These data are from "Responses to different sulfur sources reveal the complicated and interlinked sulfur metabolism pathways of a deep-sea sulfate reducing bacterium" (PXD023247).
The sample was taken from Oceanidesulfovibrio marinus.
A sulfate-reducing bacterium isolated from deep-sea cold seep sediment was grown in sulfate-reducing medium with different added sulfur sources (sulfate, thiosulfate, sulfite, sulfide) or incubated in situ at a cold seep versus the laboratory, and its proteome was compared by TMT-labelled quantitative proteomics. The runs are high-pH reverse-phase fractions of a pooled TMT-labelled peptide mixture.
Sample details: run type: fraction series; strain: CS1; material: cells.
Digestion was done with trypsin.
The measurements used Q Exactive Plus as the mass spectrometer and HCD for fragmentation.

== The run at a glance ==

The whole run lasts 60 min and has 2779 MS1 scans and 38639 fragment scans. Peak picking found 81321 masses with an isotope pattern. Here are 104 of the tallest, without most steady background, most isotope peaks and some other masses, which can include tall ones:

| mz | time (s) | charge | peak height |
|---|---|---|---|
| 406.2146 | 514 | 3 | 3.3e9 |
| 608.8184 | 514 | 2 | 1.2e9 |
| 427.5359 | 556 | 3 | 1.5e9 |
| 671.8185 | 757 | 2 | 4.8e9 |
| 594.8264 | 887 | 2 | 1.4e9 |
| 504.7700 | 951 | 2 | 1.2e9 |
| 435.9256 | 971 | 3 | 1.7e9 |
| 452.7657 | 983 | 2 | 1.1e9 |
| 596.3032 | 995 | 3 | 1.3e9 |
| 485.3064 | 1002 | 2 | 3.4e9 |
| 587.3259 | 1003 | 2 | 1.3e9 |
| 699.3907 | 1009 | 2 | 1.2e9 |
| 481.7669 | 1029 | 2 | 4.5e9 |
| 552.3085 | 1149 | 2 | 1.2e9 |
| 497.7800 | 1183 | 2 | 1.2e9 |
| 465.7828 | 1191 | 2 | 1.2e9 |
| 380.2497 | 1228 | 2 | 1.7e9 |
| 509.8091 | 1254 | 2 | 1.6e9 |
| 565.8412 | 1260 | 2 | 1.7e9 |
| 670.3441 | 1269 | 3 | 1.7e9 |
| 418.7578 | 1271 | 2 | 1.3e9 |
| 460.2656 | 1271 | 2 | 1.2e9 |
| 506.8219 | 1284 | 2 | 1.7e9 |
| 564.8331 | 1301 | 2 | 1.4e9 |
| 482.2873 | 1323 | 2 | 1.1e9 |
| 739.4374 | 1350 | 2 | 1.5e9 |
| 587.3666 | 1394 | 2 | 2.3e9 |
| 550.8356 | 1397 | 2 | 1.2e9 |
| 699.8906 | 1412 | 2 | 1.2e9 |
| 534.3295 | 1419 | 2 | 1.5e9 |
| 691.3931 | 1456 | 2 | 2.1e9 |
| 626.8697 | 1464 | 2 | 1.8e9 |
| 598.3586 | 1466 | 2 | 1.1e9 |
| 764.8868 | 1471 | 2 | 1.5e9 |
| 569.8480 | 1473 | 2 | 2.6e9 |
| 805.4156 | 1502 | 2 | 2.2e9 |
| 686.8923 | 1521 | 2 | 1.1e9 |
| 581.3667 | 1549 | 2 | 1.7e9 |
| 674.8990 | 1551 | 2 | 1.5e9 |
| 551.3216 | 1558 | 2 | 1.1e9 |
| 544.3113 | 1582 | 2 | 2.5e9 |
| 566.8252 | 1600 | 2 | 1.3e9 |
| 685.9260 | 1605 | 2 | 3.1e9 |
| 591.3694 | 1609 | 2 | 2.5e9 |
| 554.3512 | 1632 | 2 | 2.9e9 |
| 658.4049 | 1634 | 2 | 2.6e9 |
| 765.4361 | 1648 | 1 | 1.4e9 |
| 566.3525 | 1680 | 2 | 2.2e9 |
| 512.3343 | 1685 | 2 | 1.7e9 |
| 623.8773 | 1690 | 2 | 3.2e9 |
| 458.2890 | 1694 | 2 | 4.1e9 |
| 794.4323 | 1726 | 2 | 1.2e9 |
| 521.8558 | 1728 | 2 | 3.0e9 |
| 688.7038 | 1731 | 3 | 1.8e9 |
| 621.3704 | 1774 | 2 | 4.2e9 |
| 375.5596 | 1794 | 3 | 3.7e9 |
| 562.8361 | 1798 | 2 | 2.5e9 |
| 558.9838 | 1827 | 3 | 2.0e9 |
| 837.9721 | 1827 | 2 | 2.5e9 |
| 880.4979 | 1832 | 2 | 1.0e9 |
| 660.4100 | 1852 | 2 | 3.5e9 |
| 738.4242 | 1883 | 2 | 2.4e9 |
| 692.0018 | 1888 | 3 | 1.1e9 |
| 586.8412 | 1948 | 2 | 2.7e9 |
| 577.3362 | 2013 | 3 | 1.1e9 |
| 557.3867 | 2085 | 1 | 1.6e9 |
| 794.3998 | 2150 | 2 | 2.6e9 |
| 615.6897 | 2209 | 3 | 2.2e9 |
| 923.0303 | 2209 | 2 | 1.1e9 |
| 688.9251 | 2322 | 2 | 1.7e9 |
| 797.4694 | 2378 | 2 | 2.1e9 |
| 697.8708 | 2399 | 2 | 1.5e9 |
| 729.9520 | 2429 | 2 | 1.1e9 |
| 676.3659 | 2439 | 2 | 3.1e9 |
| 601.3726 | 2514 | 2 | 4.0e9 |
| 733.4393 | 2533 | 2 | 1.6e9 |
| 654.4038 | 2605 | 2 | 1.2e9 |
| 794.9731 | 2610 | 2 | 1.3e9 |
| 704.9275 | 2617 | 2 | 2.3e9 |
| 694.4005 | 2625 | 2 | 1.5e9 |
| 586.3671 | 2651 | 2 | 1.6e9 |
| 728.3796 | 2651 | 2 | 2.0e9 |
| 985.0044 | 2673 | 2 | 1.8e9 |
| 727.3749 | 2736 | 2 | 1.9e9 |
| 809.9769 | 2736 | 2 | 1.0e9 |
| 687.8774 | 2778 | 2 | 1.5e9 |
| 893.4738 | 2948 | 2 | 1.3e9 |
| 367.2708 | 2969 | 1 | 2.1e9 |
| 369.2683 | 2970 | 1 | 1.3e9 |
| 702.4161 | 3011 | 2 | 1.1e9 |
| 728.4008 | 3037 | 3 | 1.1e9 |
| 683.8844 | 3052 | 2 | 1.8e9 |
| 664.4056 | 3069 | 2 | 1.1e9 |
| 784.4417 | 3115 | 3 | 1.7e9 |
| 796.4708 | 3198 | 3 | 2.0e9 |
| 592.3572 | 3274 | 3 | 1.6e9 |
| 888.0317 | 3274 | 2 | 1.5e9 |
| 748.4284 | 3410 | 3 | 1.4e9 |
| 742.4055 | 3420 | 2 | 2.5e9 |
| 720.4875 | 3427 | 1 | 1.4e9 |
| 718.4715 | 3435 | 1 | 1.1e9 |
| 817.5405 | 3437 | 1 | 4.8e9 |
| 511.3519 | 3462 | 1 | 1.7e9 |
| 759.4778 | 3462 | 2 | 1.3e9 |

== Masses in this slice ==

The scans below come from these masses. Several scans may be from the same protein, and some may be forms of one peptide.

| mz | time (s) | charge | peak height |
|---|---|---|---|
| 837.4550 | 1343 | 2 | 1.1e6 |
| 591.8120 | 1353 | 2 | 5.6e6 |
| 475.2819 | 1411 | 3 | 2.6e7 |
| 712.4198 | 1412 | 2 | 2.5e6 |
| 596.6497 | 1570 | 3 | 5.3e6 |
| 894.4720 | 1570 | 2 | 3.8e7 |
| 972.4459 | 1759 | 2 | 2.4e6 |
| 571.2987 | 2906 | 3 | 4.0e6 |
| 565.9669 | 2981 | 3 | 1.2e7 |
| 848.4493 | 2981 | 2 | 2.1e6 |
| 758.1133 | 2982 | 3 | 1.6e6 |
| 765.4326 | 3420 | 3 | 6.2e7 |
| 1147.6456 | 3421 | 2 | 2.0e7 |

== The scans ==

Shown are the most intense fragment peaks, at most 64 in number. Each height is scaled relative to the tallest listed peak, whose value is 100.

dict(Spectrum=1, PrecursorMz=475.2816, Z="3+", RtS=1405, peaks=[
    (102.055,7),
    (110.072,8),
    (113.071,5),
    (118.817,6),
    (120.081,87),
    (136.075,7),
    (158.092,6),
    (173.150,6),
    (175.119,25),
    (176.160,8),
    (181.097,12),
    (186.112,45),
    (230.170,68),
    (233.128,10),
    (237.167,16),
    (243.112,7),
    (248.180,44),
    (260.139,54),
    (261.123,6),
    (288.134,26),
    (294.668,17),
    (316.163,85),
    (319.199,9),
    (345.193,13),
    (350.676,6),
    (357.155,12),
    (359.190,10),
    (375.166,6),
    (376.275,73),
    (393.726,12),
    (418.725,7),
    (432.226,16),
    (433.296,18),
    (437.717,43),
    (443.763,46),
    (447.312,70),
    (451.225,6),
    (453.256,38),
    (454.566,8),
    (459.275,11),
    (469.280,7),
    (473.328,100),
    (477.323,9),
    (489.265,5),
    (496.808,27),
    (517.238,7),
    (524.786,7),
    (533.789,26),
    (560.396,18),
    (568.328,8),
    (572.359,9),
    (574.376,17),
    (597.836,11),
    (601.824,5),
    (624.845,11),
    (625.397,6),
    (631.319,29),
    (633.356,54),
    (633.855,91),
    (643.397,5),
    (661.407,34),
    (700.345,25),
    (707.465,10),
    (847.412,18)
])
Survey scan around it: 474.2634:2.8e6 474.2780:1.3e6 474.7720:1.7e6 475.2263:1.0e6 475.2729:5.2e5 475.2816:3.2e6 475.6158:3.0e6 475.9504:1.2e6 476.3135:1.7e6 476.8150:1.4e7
Matched peaks:
y1+ +K[TMT6plex]	376.275
y2+ +A	447.312
y3+ +L	560.396
y4+ +F	707.465
y6++ +RE	496.808
b2+ +[TMT6plex]-SD	432.226
b3++ +R	294.668
b4++ +E	359.190
b6++ +FL	489.265
b7++ +A	524.786
b4-NH3+	700.345
b4-NH3++	350.676
b5-NH3+	847.412
precursor-H2O+++	469.280
imm. E	102.055
imm. F	120.081
intact tag	230.170
Sequences that fit: {"[TMT6plex]-SDREFLAK[TMT6plex]": 0.99}

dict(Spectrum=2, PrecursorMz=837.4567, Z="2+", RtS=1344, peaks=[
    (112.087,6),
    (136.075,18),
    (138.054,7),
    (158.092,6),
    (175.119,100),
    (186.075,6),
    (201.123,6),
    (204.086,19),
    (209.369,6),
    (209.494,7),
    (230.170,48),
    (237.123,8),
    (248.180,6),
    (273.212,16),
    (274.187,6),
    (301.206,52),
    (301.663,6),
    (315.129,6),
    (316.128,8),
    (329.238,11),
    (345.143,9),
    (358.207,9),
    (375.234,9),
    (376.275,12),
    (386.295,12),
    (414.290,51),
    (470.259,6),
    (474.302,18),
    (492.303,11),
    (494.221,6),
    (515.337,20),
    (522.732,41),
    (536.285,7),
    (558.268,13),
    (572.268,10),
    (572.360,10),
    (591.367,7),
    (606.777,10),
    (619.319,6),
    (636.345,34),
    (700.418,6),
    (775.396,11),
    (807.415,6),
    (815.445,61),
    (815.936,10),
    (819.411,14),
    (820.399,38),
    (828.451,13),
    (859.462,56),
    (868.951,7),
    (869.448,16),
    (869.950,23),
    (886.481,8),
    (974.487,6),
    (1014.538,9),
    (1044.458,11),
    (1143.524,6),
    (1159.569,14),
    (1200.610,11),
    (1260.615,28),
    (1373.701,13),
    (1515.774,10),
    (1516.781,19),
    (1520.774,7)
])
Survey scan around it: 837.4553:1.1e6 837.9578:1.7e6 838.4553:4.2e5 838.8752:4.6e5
Matched peaks:
y1+ +R	175.119
y2+ +V	274.187
y3+ +T	375.234
y4+ +V	474.302
y8+	859.462
y9+ +D	974.487
y12+ +GGA	1159.569
y13+ +T	1260.615
y14+ +I	1373.701
b1+ +[TMT6plex]-A	301.206
b2+ +I	414.290
b3+ +T	515.337
b4+ +G	572.360
b6+ +GA	700.418
b7+ +D	815.445
b8+ +A	886.481
b9+ +Q	1014.538
b11+ +GE	1200.610
y1-NH3+	158.092
y3-NH3+	358.207
a1+	273.212
a2+	386.295
precursor-H2O++	828.451
VT internal	201.123
DAQ internal	315.129
imm. R-NH3	112.087
intact tag	230.170
Sequences that fit: {"[TMT6plex]-AITGGADAQGEVTVR": 0.99}

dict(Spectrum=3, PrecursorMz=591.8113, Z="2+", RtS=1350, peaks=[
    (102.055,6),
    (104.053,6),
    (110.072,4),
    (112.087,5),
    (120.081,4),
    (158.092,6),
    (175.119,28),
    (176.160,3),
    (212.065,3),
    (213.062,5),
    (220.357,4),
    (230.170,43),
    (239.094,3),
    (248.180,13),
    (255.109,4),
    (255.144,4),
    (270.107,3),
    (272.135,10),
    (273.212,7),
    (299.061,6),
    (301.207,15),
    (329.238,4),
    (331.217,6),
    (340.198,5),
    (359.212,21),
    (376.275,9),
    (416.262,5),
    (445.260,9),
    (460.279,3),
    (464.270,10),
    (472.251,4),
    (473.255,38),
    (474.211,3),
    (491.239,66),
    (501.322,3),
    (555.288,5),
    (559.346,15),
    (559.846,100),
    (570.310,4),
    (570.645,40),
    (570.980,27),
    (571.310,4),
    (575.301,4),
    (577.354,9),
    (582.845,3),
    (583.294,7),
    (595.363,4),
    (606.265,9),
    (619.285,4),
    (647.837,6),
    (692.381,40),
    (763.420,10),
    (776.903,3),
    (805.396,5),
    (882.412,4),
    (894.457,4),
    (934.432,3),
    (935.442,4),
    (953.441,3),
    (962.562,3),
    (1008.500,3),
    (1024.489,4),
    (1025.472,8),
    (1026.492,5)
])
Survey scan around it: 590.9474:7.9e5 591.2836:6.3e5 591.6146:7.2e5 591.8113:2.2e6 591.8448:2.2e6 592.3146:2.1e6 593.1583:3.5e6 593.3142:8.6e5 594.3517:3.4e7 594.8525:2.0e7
Matched peaks:
y1+ +R	175.119
y4+ +AMN	491.239
y5+ +N[Deamidated]	606.265
y7+ +YL	882.412
b1+ +[TMT6plex]-A	301.207
b2+ +Y	464.270
b3+ +L	577.354
b4+ +N[Deamidated]	692.381
b5+ +A	763.420
b6+ +M	894.457
b7+ +N	1008.500
y1-NH3+	158.092
y2-NH3+	272.135
y4-NH3+	474.211
b3-H2O+	559.346
a1+	273.212
precursor-NH3++	583.294
imm. M	104.053
imm. R-NH3	112.087
intact tag	230.170
Sequences that fit: {"[TMT6plex]-AYLN[Deamidated]AMNR": 0.99}

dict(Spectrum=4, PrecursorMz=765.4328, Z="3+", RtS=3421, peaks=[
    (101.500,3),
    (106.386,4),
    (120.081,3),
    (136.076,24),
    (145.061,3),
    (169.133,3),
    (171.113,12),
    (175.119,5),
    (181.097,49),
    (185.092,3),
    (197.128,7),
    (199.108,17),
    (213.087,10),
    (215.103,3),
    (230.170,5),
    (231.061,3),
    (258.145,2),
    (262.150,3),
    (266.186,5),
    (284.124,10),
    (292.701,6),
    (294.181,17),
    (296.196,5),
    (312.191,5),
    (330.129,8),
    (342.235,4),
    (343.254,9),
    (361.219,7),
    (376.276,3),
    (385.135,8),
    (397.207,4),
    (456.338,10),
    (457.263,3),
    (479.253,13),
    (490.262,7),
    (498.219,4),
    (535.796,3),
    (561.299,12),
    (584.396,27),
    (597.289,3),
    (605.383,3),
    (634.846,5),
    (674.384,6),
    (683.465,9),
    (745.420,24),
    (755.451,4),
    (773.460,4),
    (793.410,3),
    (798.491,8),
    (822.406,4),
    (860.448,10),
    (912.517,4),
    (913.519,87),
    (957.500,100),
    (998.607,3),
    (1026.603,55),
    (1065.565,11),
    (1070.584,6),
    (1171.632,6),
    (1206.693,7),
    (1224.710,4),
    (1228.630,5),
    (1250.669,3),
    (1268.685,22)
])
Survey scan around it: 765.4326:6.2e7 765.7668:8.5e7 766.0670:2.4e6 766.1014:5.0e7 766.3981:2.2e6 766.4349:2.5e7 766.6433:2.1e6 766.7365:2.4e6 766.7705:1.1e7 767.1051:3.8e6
Matched peaks:
y1+ +R	175.119
y2+ +S	262.150
y3+ +V	361.219
y4+ +E	490.262
y5+ +A	561.299
y6+ +L	674.384
y7+ +A	745.420
y8+ +D	860.448
y9+ +P	957.500
y9++	479.253
y10+ +L	1070.584
y10++	535.796
y11+ +T	1171.632
y12+ +P	1268.685
y12++	634.846
b1+ +[TMT6plex]-I	343.254
b2+ +L	456.338
b3+ +Q	584.396
b4+ +V	683.465
b5+ +D	798.491
b6+ +D	913.519
b7+ +L	1026.603
b9+ +PT	1224.710
y12-H2O+	1250.669
b9-H2O+	1206.693
a7+	998.607
PT-CO internal	171.113
PT-H2O internal	181.097
PD-CO internal	185.092
PT internal	199.108
PD internal	213.087
VD internal	215.103
DD internal	231.061
PDA internal	284.124
LPT-H2O internal	294.181
LPT internal	312.191
VDD internal	330.129
LPDA internal	397.207
PDALAE internal	597.289
intact tag	230.170
Sequences that fit: {"[TMT6plex]-ILQVDDLPTLPDALAEVSR": 0.99}

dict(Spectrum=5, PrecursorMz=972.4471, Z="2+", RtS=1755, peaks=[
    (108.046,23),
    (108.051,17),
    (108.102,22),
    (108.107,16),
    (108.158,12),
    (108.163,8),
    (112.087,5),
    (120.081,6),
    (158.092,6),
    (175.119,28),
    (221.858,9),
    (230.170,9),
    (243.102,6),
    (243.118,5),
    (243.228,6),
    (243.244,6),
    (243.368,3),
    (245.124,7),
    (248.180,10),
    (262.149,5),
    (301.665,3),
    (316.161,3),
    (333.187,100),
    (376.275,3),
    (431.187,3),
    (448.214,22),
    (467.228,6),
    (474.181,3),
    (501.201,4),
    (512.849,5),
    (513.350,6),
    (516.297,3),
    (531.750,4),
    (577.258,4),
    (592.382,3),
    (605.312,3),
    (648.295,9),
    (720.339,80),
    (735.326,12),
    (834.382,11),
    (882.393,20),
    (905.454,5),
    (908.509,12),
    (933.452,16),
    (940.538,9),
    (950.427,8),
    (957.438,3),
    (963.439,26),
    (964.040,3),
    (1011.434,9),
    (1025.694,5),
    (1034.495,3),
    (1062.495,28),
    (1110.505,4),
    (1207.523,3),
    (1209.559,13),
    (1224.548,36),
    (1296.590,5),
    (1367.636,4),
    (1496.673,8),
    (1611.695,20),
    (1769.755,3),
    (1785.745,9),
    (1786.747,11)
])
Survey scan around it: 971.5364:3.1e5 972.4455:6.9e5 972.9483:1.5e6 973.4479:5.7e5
Matched peaks:
y1+ +R	175.119
y2+ +S	262.149
y3+ +A	333.187
y4+ +D	448.214
y5+ +E	577.258
y6+ +A	648.295
y7+ +S	735.326
y8+ +F	882.393
y9+ +E	1011.434
y10+ +V	1110.505
y11+ +N	1224.548
b3+ +[TMT6plex]-Q[Ammonia-loss]YT	605.312
b4+ +D	720.339
b5+ +N	834.382
b6+ +V	933.452
b7+ +E	1062.495
b8+ +F	1209.559
b9+ +S	1296.590
b10+ +A	1367.636
b11+ +E	1496.673
b12+ +D	1611.695
b14+ +AS	1769.755
y1-NH3+	158.092
y2-NH3+	245.124
y3-NH3+	316.161
y4-NH3+	431.187
y11-NH3+	1207.523
a6+	905.454
a7+	1034.495
precursor-H2O++	963.439
imm. R-NH3	112.087
imm. F	120.081
intact tag	230.170
Sequences that fit: {"[TMT6plex]-Q[Ammonia-loss]YTDNVEFSAEDASR": 0.70}

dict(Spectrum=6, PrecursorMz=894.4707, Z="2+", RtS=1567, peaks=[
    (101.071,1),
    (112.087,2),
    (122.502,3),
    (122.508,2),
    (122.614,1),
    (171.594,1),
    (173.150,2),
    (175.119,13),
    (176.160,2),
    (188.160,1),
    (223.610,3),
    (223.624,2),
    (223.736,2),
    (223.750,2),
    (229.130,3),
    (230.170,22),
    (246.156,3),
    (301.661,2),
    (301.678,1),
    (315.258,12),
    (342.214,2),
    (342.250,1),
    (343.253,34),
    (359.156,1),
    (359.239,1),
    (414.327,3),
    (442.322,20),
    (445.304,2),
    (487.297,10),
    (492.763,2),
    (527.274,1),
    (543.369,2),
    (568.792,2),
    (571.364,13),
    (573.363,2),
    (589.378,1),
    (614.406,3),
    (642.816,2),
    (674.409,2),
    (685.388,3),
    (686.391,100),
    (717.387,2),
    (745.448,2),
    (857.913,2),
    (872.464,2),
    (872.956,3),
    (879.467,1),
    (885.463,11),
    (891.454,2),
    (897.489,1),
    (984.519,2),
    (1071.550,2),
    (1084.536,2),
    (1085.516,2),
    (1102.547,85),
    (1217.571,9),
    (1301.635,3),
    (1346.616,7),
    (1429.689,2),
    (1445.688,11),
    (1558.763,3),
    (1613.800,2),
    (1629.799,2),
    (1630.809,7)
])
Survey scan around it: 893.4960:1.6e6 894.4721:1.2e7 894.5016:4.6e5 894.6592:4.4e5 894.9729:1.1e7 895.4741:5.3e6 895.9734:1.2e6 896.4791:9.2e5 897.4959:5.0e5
Matched peaks:
y1+ +R	175.119
y2+ +A	246.156
y3+ +I	359.239
y4+ +Q	487.297
y6+ +TE	717.387
y8+ +SS	891.454
y10+ +PN	1102.547
y11+ +D	1217.571
y12+ +E	1346.616
y13+ +V	1445.688
b1+ +[TMT6plex]-L	343.253
b2+ +V	442.322
b3+ +E	571.364
b4+ +D	686.391
b6+ +PN	897.489
b7+ +S	984.519
b8+ +S	1071.550
b10+ +TE	1301.635
b11+ +Q	1429.689
y2-NH3+	229.130
y3-NH3+	342.214
y10-H2O+	1084.536
y10-NH3+	1085.516
b6-H2O+	879.467
a1+	315.258
a2+	414.327
a3+	543.369
precursor-H2O++	885.463
TEQ internal	359.156
imm. Q	101.071
imm. R-NH3	112.087
intact tag	230.170
Sequences that fit: {"[TMT6plex]-LVEDPNSSTEQIAR": 0.99}

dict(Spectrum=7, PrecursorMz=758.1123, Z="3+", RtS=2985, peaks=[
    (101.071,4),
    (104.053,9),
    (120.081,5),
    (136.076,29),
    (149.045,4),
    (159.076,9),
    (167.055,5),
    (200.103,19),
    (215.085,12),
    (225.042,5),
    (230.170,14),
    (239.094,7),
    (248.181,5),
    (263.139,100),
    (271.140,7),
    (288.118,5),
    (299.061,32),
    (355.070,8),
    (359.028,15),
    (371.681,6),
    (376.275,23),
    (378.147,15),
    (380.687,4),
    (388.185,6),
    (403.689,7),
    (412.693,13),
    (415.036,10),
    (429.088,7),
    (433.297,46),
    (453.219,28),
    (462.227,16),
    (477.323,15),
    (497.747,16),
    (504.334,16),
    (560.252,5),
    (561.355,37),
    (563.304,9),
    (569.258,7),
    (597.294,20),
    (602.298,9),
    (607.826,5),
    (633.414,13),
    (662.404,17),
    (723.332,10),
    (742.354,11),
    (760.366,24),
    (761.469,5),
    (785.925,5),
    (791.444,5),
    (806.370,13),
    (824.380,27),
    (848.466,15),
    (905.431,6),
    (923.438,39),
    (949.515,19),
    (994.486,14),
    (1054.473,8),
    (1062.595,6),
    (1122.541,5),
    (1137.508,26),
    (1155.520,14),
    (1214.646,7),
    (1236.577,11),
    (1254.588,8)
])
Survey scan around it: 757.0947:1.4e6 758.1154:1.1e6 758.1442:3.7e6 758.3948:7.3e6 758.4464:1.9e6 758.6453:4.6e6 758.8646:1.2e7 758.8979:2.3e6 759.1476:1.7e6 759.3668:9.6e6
Matched peaks:
y1+ +K[TMT6plex]	376.275
y2+ +T	477.323
y4+ +GV	633.414
y5+ +Q	761.469
b10+	1214.646
imm. Q	101.071
intact tag	230.170
Sequences that fit: {"[TMT6plex]-VILEN[Deamidated]ADTGAILAQGVTK[TMT6plex]": 0.40}

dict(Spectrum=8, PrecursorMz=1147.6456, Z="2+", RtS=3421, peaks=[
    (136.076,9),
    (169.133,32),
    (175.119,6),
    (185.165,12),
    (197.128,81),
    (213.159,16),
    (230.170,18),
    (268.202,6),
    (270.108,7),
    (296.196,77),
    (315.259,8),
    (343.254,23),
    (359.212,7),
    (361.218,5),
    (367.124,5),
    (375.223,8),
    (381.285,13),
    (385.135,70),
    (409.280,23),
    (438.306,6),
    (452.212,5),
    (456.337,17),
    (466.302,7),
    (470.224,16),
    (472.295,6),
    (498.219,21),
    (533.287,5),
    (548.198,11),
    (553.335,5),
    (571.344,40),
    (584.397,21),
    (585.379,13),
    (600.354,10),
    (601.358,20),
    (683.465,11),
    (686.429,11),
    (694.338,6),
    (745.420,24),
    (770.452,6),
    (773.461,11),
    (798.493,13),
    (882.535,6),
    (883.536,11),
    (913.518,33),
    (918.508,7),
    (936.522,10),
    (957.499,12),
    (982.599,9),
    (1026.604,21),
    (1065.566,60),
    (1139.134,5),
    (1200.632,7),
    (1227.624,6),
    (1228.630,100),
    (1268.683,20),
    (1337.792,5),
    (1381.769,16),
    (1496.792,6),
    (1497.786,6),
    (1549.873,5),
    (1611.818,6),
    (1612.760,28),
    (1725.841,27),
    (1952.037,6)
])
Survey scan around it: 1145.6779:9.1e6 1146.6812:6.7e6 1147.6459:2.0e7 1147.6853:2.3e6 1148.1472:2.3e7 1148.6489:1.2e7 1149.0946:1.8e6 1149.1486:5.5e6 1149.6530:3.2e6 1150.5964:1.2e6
Same neutral mass as scan 4, at another charge and at about the same time. The peaks in common include that scan's b5+, b6+, b7+, y1+, y3+, y7+, y9+ and y12+.
Matched peaks:
y1+ +R	175.119
y3+ +VS	361.218
y7+	745.420
y9+ +PD	957.499
y12+ +PTL	1268.683
y13+ +L	1381.769
y14+ +D	1496.792
y15+ +D	1611.818
y18+ +LQV	1952.037
b1+ +[TMT6plex]-I	343.254
b2+ +L	456.337
b3+ +Q	584.397
b4+ +V	683.465
b5+ +D	798.493
b6+ +D	913.518
b7+ +L	1026.604
b10+ +PTL	1337.792
b12+ +PD	1549.873
a1+	315.259
precursor-NH3++	1139.134
intact tag	230.170
y14+ iso1	1497.786
Sequences that fit: {"[TMT6plex]-ILQVDDLPTLPDALAEVSR": 0.99}

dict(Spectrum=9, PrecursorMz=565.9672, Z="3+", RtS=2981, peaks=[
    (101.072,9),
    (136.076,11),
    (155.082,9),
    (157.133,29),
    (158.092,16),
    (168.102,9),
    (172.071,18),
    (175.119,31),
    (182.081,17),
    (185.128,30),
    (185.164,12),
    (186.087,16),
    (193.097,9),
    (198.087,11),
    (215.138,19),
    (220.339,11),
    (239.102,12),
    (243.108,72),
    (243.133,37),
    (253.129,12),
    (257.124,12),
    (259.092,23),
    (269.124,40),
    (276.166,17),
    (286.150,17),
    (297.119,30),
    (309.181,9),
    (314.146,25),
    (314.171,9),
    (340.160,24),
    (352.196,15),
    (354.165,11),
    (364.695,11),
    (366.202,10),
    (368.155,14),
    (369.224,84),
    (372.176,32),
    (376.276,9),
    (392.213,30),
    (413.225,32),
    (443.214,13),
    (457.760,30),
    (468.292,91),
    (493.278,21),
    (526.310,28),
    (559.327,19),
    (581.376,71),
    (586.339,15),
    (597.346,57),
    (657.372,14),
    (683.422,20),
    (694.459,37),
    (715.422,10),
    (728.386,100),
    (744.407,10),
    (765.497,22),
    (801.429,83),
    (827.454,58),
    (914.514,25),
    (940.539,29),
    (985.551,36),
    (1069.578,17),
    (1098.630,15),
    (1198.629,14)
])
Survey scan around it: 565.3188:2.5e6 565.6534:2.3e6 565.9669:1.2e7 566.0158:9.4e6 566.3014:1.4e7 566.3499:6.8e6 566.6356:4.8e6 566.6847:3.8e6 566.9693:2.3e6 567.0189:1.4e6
Matched peaks:
y1+ +R	175.119
y2+ +T	276.166
y3+ +H	413.225
y4+ +L	526.310
y5+ +A	597.346
y6+ +M	728.386
y6++	364.695
y7+ +V	827.454
y8+ +L	940.539
y9+ +E	1069.578
y10+ +E	1198.629
b3+ +AGN	243.108
b4+ +A	314.146
y1-NH3+	158.092
b4-NH3+	297.119
b5-NH3+	368.155
a2+	101.072
a4+	286.150
NAA internal	257.124
ALE internal	314.171
LHT internal	352.196
LEE-H2O internal	354.165
LEE internal	372.176
ALEE internal	443.214
Sequences that fit: {"AGNAALEELVMALHTR": 0.99}

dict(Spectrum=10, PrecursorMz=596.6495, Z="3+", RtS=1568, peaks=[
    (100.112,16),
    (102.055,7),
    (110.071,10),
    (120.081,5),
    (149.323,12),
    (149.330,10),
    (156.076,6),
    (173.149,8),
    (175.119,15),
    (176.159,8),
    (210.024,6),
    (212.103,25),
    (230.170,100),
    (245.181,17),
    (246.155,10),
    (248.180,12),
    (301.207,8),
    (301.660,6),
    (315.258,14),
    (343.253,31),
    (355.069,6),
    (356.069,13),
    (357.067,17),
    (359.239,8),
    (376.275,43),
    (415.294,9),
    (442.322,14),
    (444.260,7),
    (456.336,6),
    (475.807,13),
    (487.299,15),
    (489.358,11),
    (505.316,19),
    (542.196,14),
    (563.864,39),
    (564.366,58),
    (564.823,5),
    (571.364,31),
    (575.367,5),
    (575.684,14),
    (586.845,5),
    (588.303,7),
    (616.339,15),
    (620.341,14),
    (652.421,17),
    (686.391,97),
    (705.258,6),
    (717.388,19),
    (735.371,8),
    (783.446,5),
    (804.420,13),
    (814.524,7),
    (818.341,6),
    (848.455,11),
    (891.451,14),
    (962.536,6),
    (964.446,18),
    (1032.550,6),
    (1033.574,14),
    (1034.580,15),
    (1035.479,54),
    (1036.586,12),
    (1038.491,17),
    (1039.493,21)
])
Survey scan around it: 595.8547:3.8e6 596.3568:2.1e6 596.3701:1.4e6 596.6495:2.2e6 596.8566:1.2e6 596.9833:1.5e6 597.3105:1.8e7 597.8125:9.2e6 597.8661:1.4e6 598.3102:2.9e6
Same neutral mass as scan 6, at another charge and at about the same time. Shared peaks include scan 6's b3+, b4+, y1+, y2+, y3+, y4+, y6+ and y8+.
Matched peaks:
y1+ +R	175.119
y2+ +A	246.155
y3+ +I	359.239
y4+ +Q	487.299
y5+ +E	616.339
y6+ +T	717.388
y7+ +S	804.420
y8+ +S	891.451
b1+ +[TMT6plex]-L	343.253
b2+ +V	442.322
b3+ +E	571.364
b4+ +D	686.391
b5+ +P	783.446
a1+	315.258
imm. E	102.055
intact tag	230.170
Sequences that fit: {"[TMT6plex]-LVEDPNSSTEQIAR": 0.99}

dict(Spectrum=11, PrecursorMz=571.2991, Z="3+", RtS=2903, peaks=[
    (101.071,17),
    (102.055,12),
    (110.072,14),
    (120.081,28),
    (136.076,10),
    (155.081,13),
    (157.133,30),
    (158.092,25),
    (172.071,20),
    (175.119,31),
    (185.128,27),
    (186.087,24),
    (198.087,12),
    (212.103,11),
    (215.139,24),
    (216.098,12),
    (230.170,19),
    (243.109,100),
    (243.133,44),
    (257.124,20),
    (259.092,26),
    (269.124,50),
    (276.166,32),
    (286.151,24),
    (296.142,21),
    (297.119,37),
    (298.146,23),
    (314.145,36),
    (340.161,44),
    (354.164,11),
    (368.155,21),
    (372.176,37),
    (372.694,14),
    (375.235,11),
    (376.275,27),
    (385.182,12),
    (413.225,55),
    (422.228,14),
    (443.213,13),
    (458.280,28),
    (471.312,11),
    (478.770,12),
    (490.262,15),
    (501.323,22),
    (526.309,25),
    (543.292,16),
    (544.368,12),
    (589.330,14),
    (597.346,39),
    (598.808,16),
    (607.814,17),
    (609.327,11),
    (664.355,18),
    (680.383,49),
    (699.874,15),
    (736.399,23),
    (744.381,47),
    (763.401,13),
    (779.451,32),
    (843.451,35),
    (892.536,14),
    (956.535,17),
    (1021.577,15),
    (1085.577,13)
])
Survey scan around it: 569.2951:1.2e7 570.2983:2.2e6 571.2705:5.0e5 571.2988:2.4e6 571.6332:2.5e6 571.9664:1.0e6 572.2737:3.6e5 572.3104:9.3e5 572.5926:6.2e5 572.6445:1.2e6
Against scan 9, this peptide measures about 16.00 Da heavier. Shared peaks include scan 9's b3+, b4+, y1+, y2+, y3+, y4+ and y5+. Shifted by that mass, divided by the ion's charge: scan 9's y6+ to 744.381, y6++ to 372.694, y7+ to 843.451, y8+ to 956.535, y9+ to 1085.577.
Matched peaks:
y1+ +R	175.119
y2+ +T	276.166
y3+ +H	413.225
y4+ +L	526.309
y5+ +A	597.346
y6+ +M[Oxidation]	744.381
y6++	372.694
y7+ +V	843.451
y7++	422.228
y8+ +L	956.535
y8++	478.770
y9+ +E	1085.577
y9++	543.292
y10++ +E	607.814
y11++ +L	664.355
y12++ +A	699.874
b3+ +AGN	243.109
b4+ +A	314.145
b5+ +A	385.182
y1-NH3+	158.092
y6-CH4SO+	680.383
y7-CH4SO+	779.451
y8-CH4SO+	892.536
y9-CH4SO+	1021.577
y10-H2O++	598.808
b4-NH3+	297.119
b5-NH3+	368.155
a2+	101.071
a4+	286.151
AL-CO internal	157.133
GN internal	172.071
AL internal	185.128
NA internal	186.087
LE-CO internal	215.139
LE internal	243.133
NAA internal	257.124
EE internal	259.092
LEE-H2O internal	354.164
LEE internal	372.176
ALEE internal	443.213
imm. E	102.055
imm. H	110.072
Sequences that fit: {"AGNAALEELVM[Oxidation]ALHTR": 0.99}

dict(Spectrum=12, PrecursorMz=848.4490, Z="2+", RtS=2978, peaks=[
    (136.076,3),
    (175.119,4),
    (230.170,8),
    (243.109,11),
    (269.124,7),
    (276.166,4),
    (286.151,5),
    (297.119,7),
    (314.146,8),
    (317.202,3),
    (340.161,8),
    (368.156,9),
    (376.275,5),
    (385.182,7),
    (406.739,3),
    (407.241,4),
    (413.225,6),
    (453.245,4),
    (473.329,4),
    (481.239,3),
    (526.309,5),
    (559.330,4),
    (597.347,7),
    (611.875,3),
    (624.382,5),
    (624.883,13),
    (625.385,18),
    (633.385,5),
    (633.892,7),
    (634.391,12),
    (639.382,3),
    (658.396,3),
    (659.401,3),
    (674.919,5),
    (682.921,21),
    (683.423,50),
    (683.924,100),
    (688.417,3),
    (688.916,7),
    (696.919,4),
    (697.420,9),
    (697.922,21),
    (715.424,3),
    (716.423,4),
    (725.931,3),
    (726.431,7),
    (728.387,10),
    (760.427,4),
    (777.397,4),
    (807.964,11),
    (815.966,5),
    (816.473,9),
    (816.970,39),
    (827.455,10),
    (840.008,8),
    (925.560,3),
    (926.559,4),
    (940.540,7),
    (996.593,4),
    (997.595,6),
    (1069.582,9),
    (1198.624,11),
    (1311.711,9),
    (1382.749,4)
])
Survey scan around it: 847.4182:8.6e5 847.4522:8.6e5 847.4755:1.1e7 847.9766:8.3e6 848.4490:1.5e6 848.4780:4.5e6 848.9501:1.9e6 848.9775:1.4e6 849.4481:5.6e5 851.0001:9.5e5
Same neutral mass as scan 9, at another charge and at about the same time. Shared peaks include scan 9's y3+, y4+, y5+, y6+, y7+, y8+, y9+ and y10+.
Matched peaks:
y1+ +R	175.119
y2+ +T	276.166
y3+ +H	413.225
y4+ +L	526.309
y5+ +A	597.347
y6+ +M	728.387
y7+ +V	827.455
y8+ +L	940.540
y9+ +E	1069.582
y10+ +E	1198.624
y11+ +L	1311.711
y12+ +A	1382.749
b3+ +AGN	243.109
b4+ +A	314.146
b5+ +A	385.182
b4-NH3+	297.119
b5-NH3+	368.156
b6-NH3+	481.239
a4+	286.151
Sequences that fit: {"AGNAALEELVMALHTR": 0.99}

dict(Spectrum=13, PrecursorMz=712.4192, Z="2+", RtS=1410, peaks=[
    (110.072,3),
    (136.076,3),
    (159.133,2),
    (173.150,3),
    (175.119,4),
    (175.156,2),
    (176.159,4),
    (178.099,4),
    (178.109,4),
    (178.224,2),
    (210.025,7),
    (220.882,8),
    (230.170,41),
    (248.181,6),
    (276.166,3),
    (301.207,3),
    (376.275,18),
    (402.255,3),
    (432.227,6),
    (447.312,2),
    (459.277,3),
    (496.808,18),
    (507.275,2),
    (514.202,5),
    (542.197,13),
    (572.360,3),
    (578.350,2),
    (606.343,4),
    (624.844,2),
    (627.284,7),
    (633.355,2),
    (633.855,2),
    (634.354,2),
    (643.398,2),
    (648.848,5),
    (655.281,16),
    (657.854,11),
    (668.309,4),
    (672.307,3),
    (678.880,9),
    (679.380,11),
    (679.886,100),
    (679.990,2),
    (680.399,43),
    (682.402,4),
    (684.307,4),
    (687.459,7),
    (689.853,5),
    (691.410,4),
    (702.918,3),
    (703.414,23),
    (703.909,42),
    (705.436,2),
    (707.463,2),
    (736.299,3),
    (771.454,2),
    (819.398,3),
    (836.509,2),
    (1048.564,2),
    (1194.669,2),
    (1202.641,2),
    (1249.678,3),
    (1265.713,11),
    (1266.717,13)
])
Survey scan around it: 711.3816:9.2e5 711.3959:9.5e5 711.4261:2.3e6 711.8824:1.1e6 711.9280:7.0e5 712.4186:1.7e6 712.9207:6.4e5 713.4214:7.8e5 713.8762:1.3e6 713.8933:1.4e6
The same neutral mass as scan 1, at another charge and at about the same time. Shared peaks include scan 1's b2+, y1+, y2+, y4+ and y6++.
Matched peaks:
y1+ +K[TMT6plex]	376.275
y2+ +A	447.312
y4+ +FL	707.463
y5+ +E	836.509
y6++ +R	496.808
b2+ +[TMT6plex]-SD	432.227
b7+	1048.564
precursor-H2O++	703.414
precursor-NH3++	703.909
intact tag	230.170
Sequences that fit: {"[TMT6plex]-SDREFLAK[TMT6plex]": 0.99}

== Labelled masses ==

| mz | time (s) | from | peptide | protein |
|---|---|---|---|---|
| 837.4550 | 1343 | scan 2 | [TMT6plex]-AITGGADAQGEVTVR | leuA |
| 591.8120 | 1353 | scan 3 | [TMT6plex]-AYLN[Deamidated]AMNR | leuA |
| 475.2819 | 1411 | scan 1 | [TMT6plex]-SDREFLAK[TMT6plex] | leuA |
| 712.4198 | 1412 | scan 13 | [TMT6plex]-SDREFLAK[TMT6plex] | leuA |
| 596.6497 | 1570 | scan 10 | [TMT6plex]-LVEDPNSSTEQIAR | HDOD domain-containing protein (A0A6P1ZIU6) |
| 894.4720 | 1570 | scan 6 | [TMT6plex]-LVEDPNSSTEQIAR | HDOD domain-containing protein (A0A6P1ZIU6) |
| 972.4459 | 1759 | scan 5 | [TMT6plex]-Q[Ammonia-loss]YTDNVEFSAEDASR (uncertain) | leuA, if the peptide is right |
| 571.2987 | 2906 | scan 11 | AGNAALEELVM[Oxidation]ALHTR | leuA |
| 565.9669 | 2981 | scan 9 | AGNAALEELVMALHTR | leuA |
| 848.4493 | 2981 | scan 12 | AGNAALEELVMALHTR | leuA |
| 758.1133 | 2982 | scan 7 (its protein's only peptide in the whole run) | [TMT6plex]-VILEN[Deamidated]ADTGAILAQGVTK[TMT6plex] (only a guess) | Ig-like domain-containing protein (A0ABX6NC27), if the peptide is right (rests on one peptide) |
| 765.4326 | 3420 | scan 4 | [TMT6plex]-ILQVDDLPTLPDALAEVSR | HDOD domain-containing protein (A0A6P1ZIU6) |
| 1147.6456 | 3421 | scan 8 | [TMT6plex]-ILQVDDLPTLPDALAEVSR | HDOD domain-containing protein (A0A6P1ZIU6) |

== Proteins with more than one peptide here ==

- Scans 1, 2, 3, 9, 11, 12 and 13: 4 peptides of 2-isopropylmalate synthase (leuA, A0A6P1ZK87). These scans cover residues 146-153, 236-251, 451-465 and 489-496 of its 509 residues. Scan 5 may belong here too.
- Scans 4, 6, 8 and 10: 2 peptides of HDOD domain-containing protein (DQK91_12925, A0A6P1ZIU6). These scans cover residues 12-44 of its 278 residues.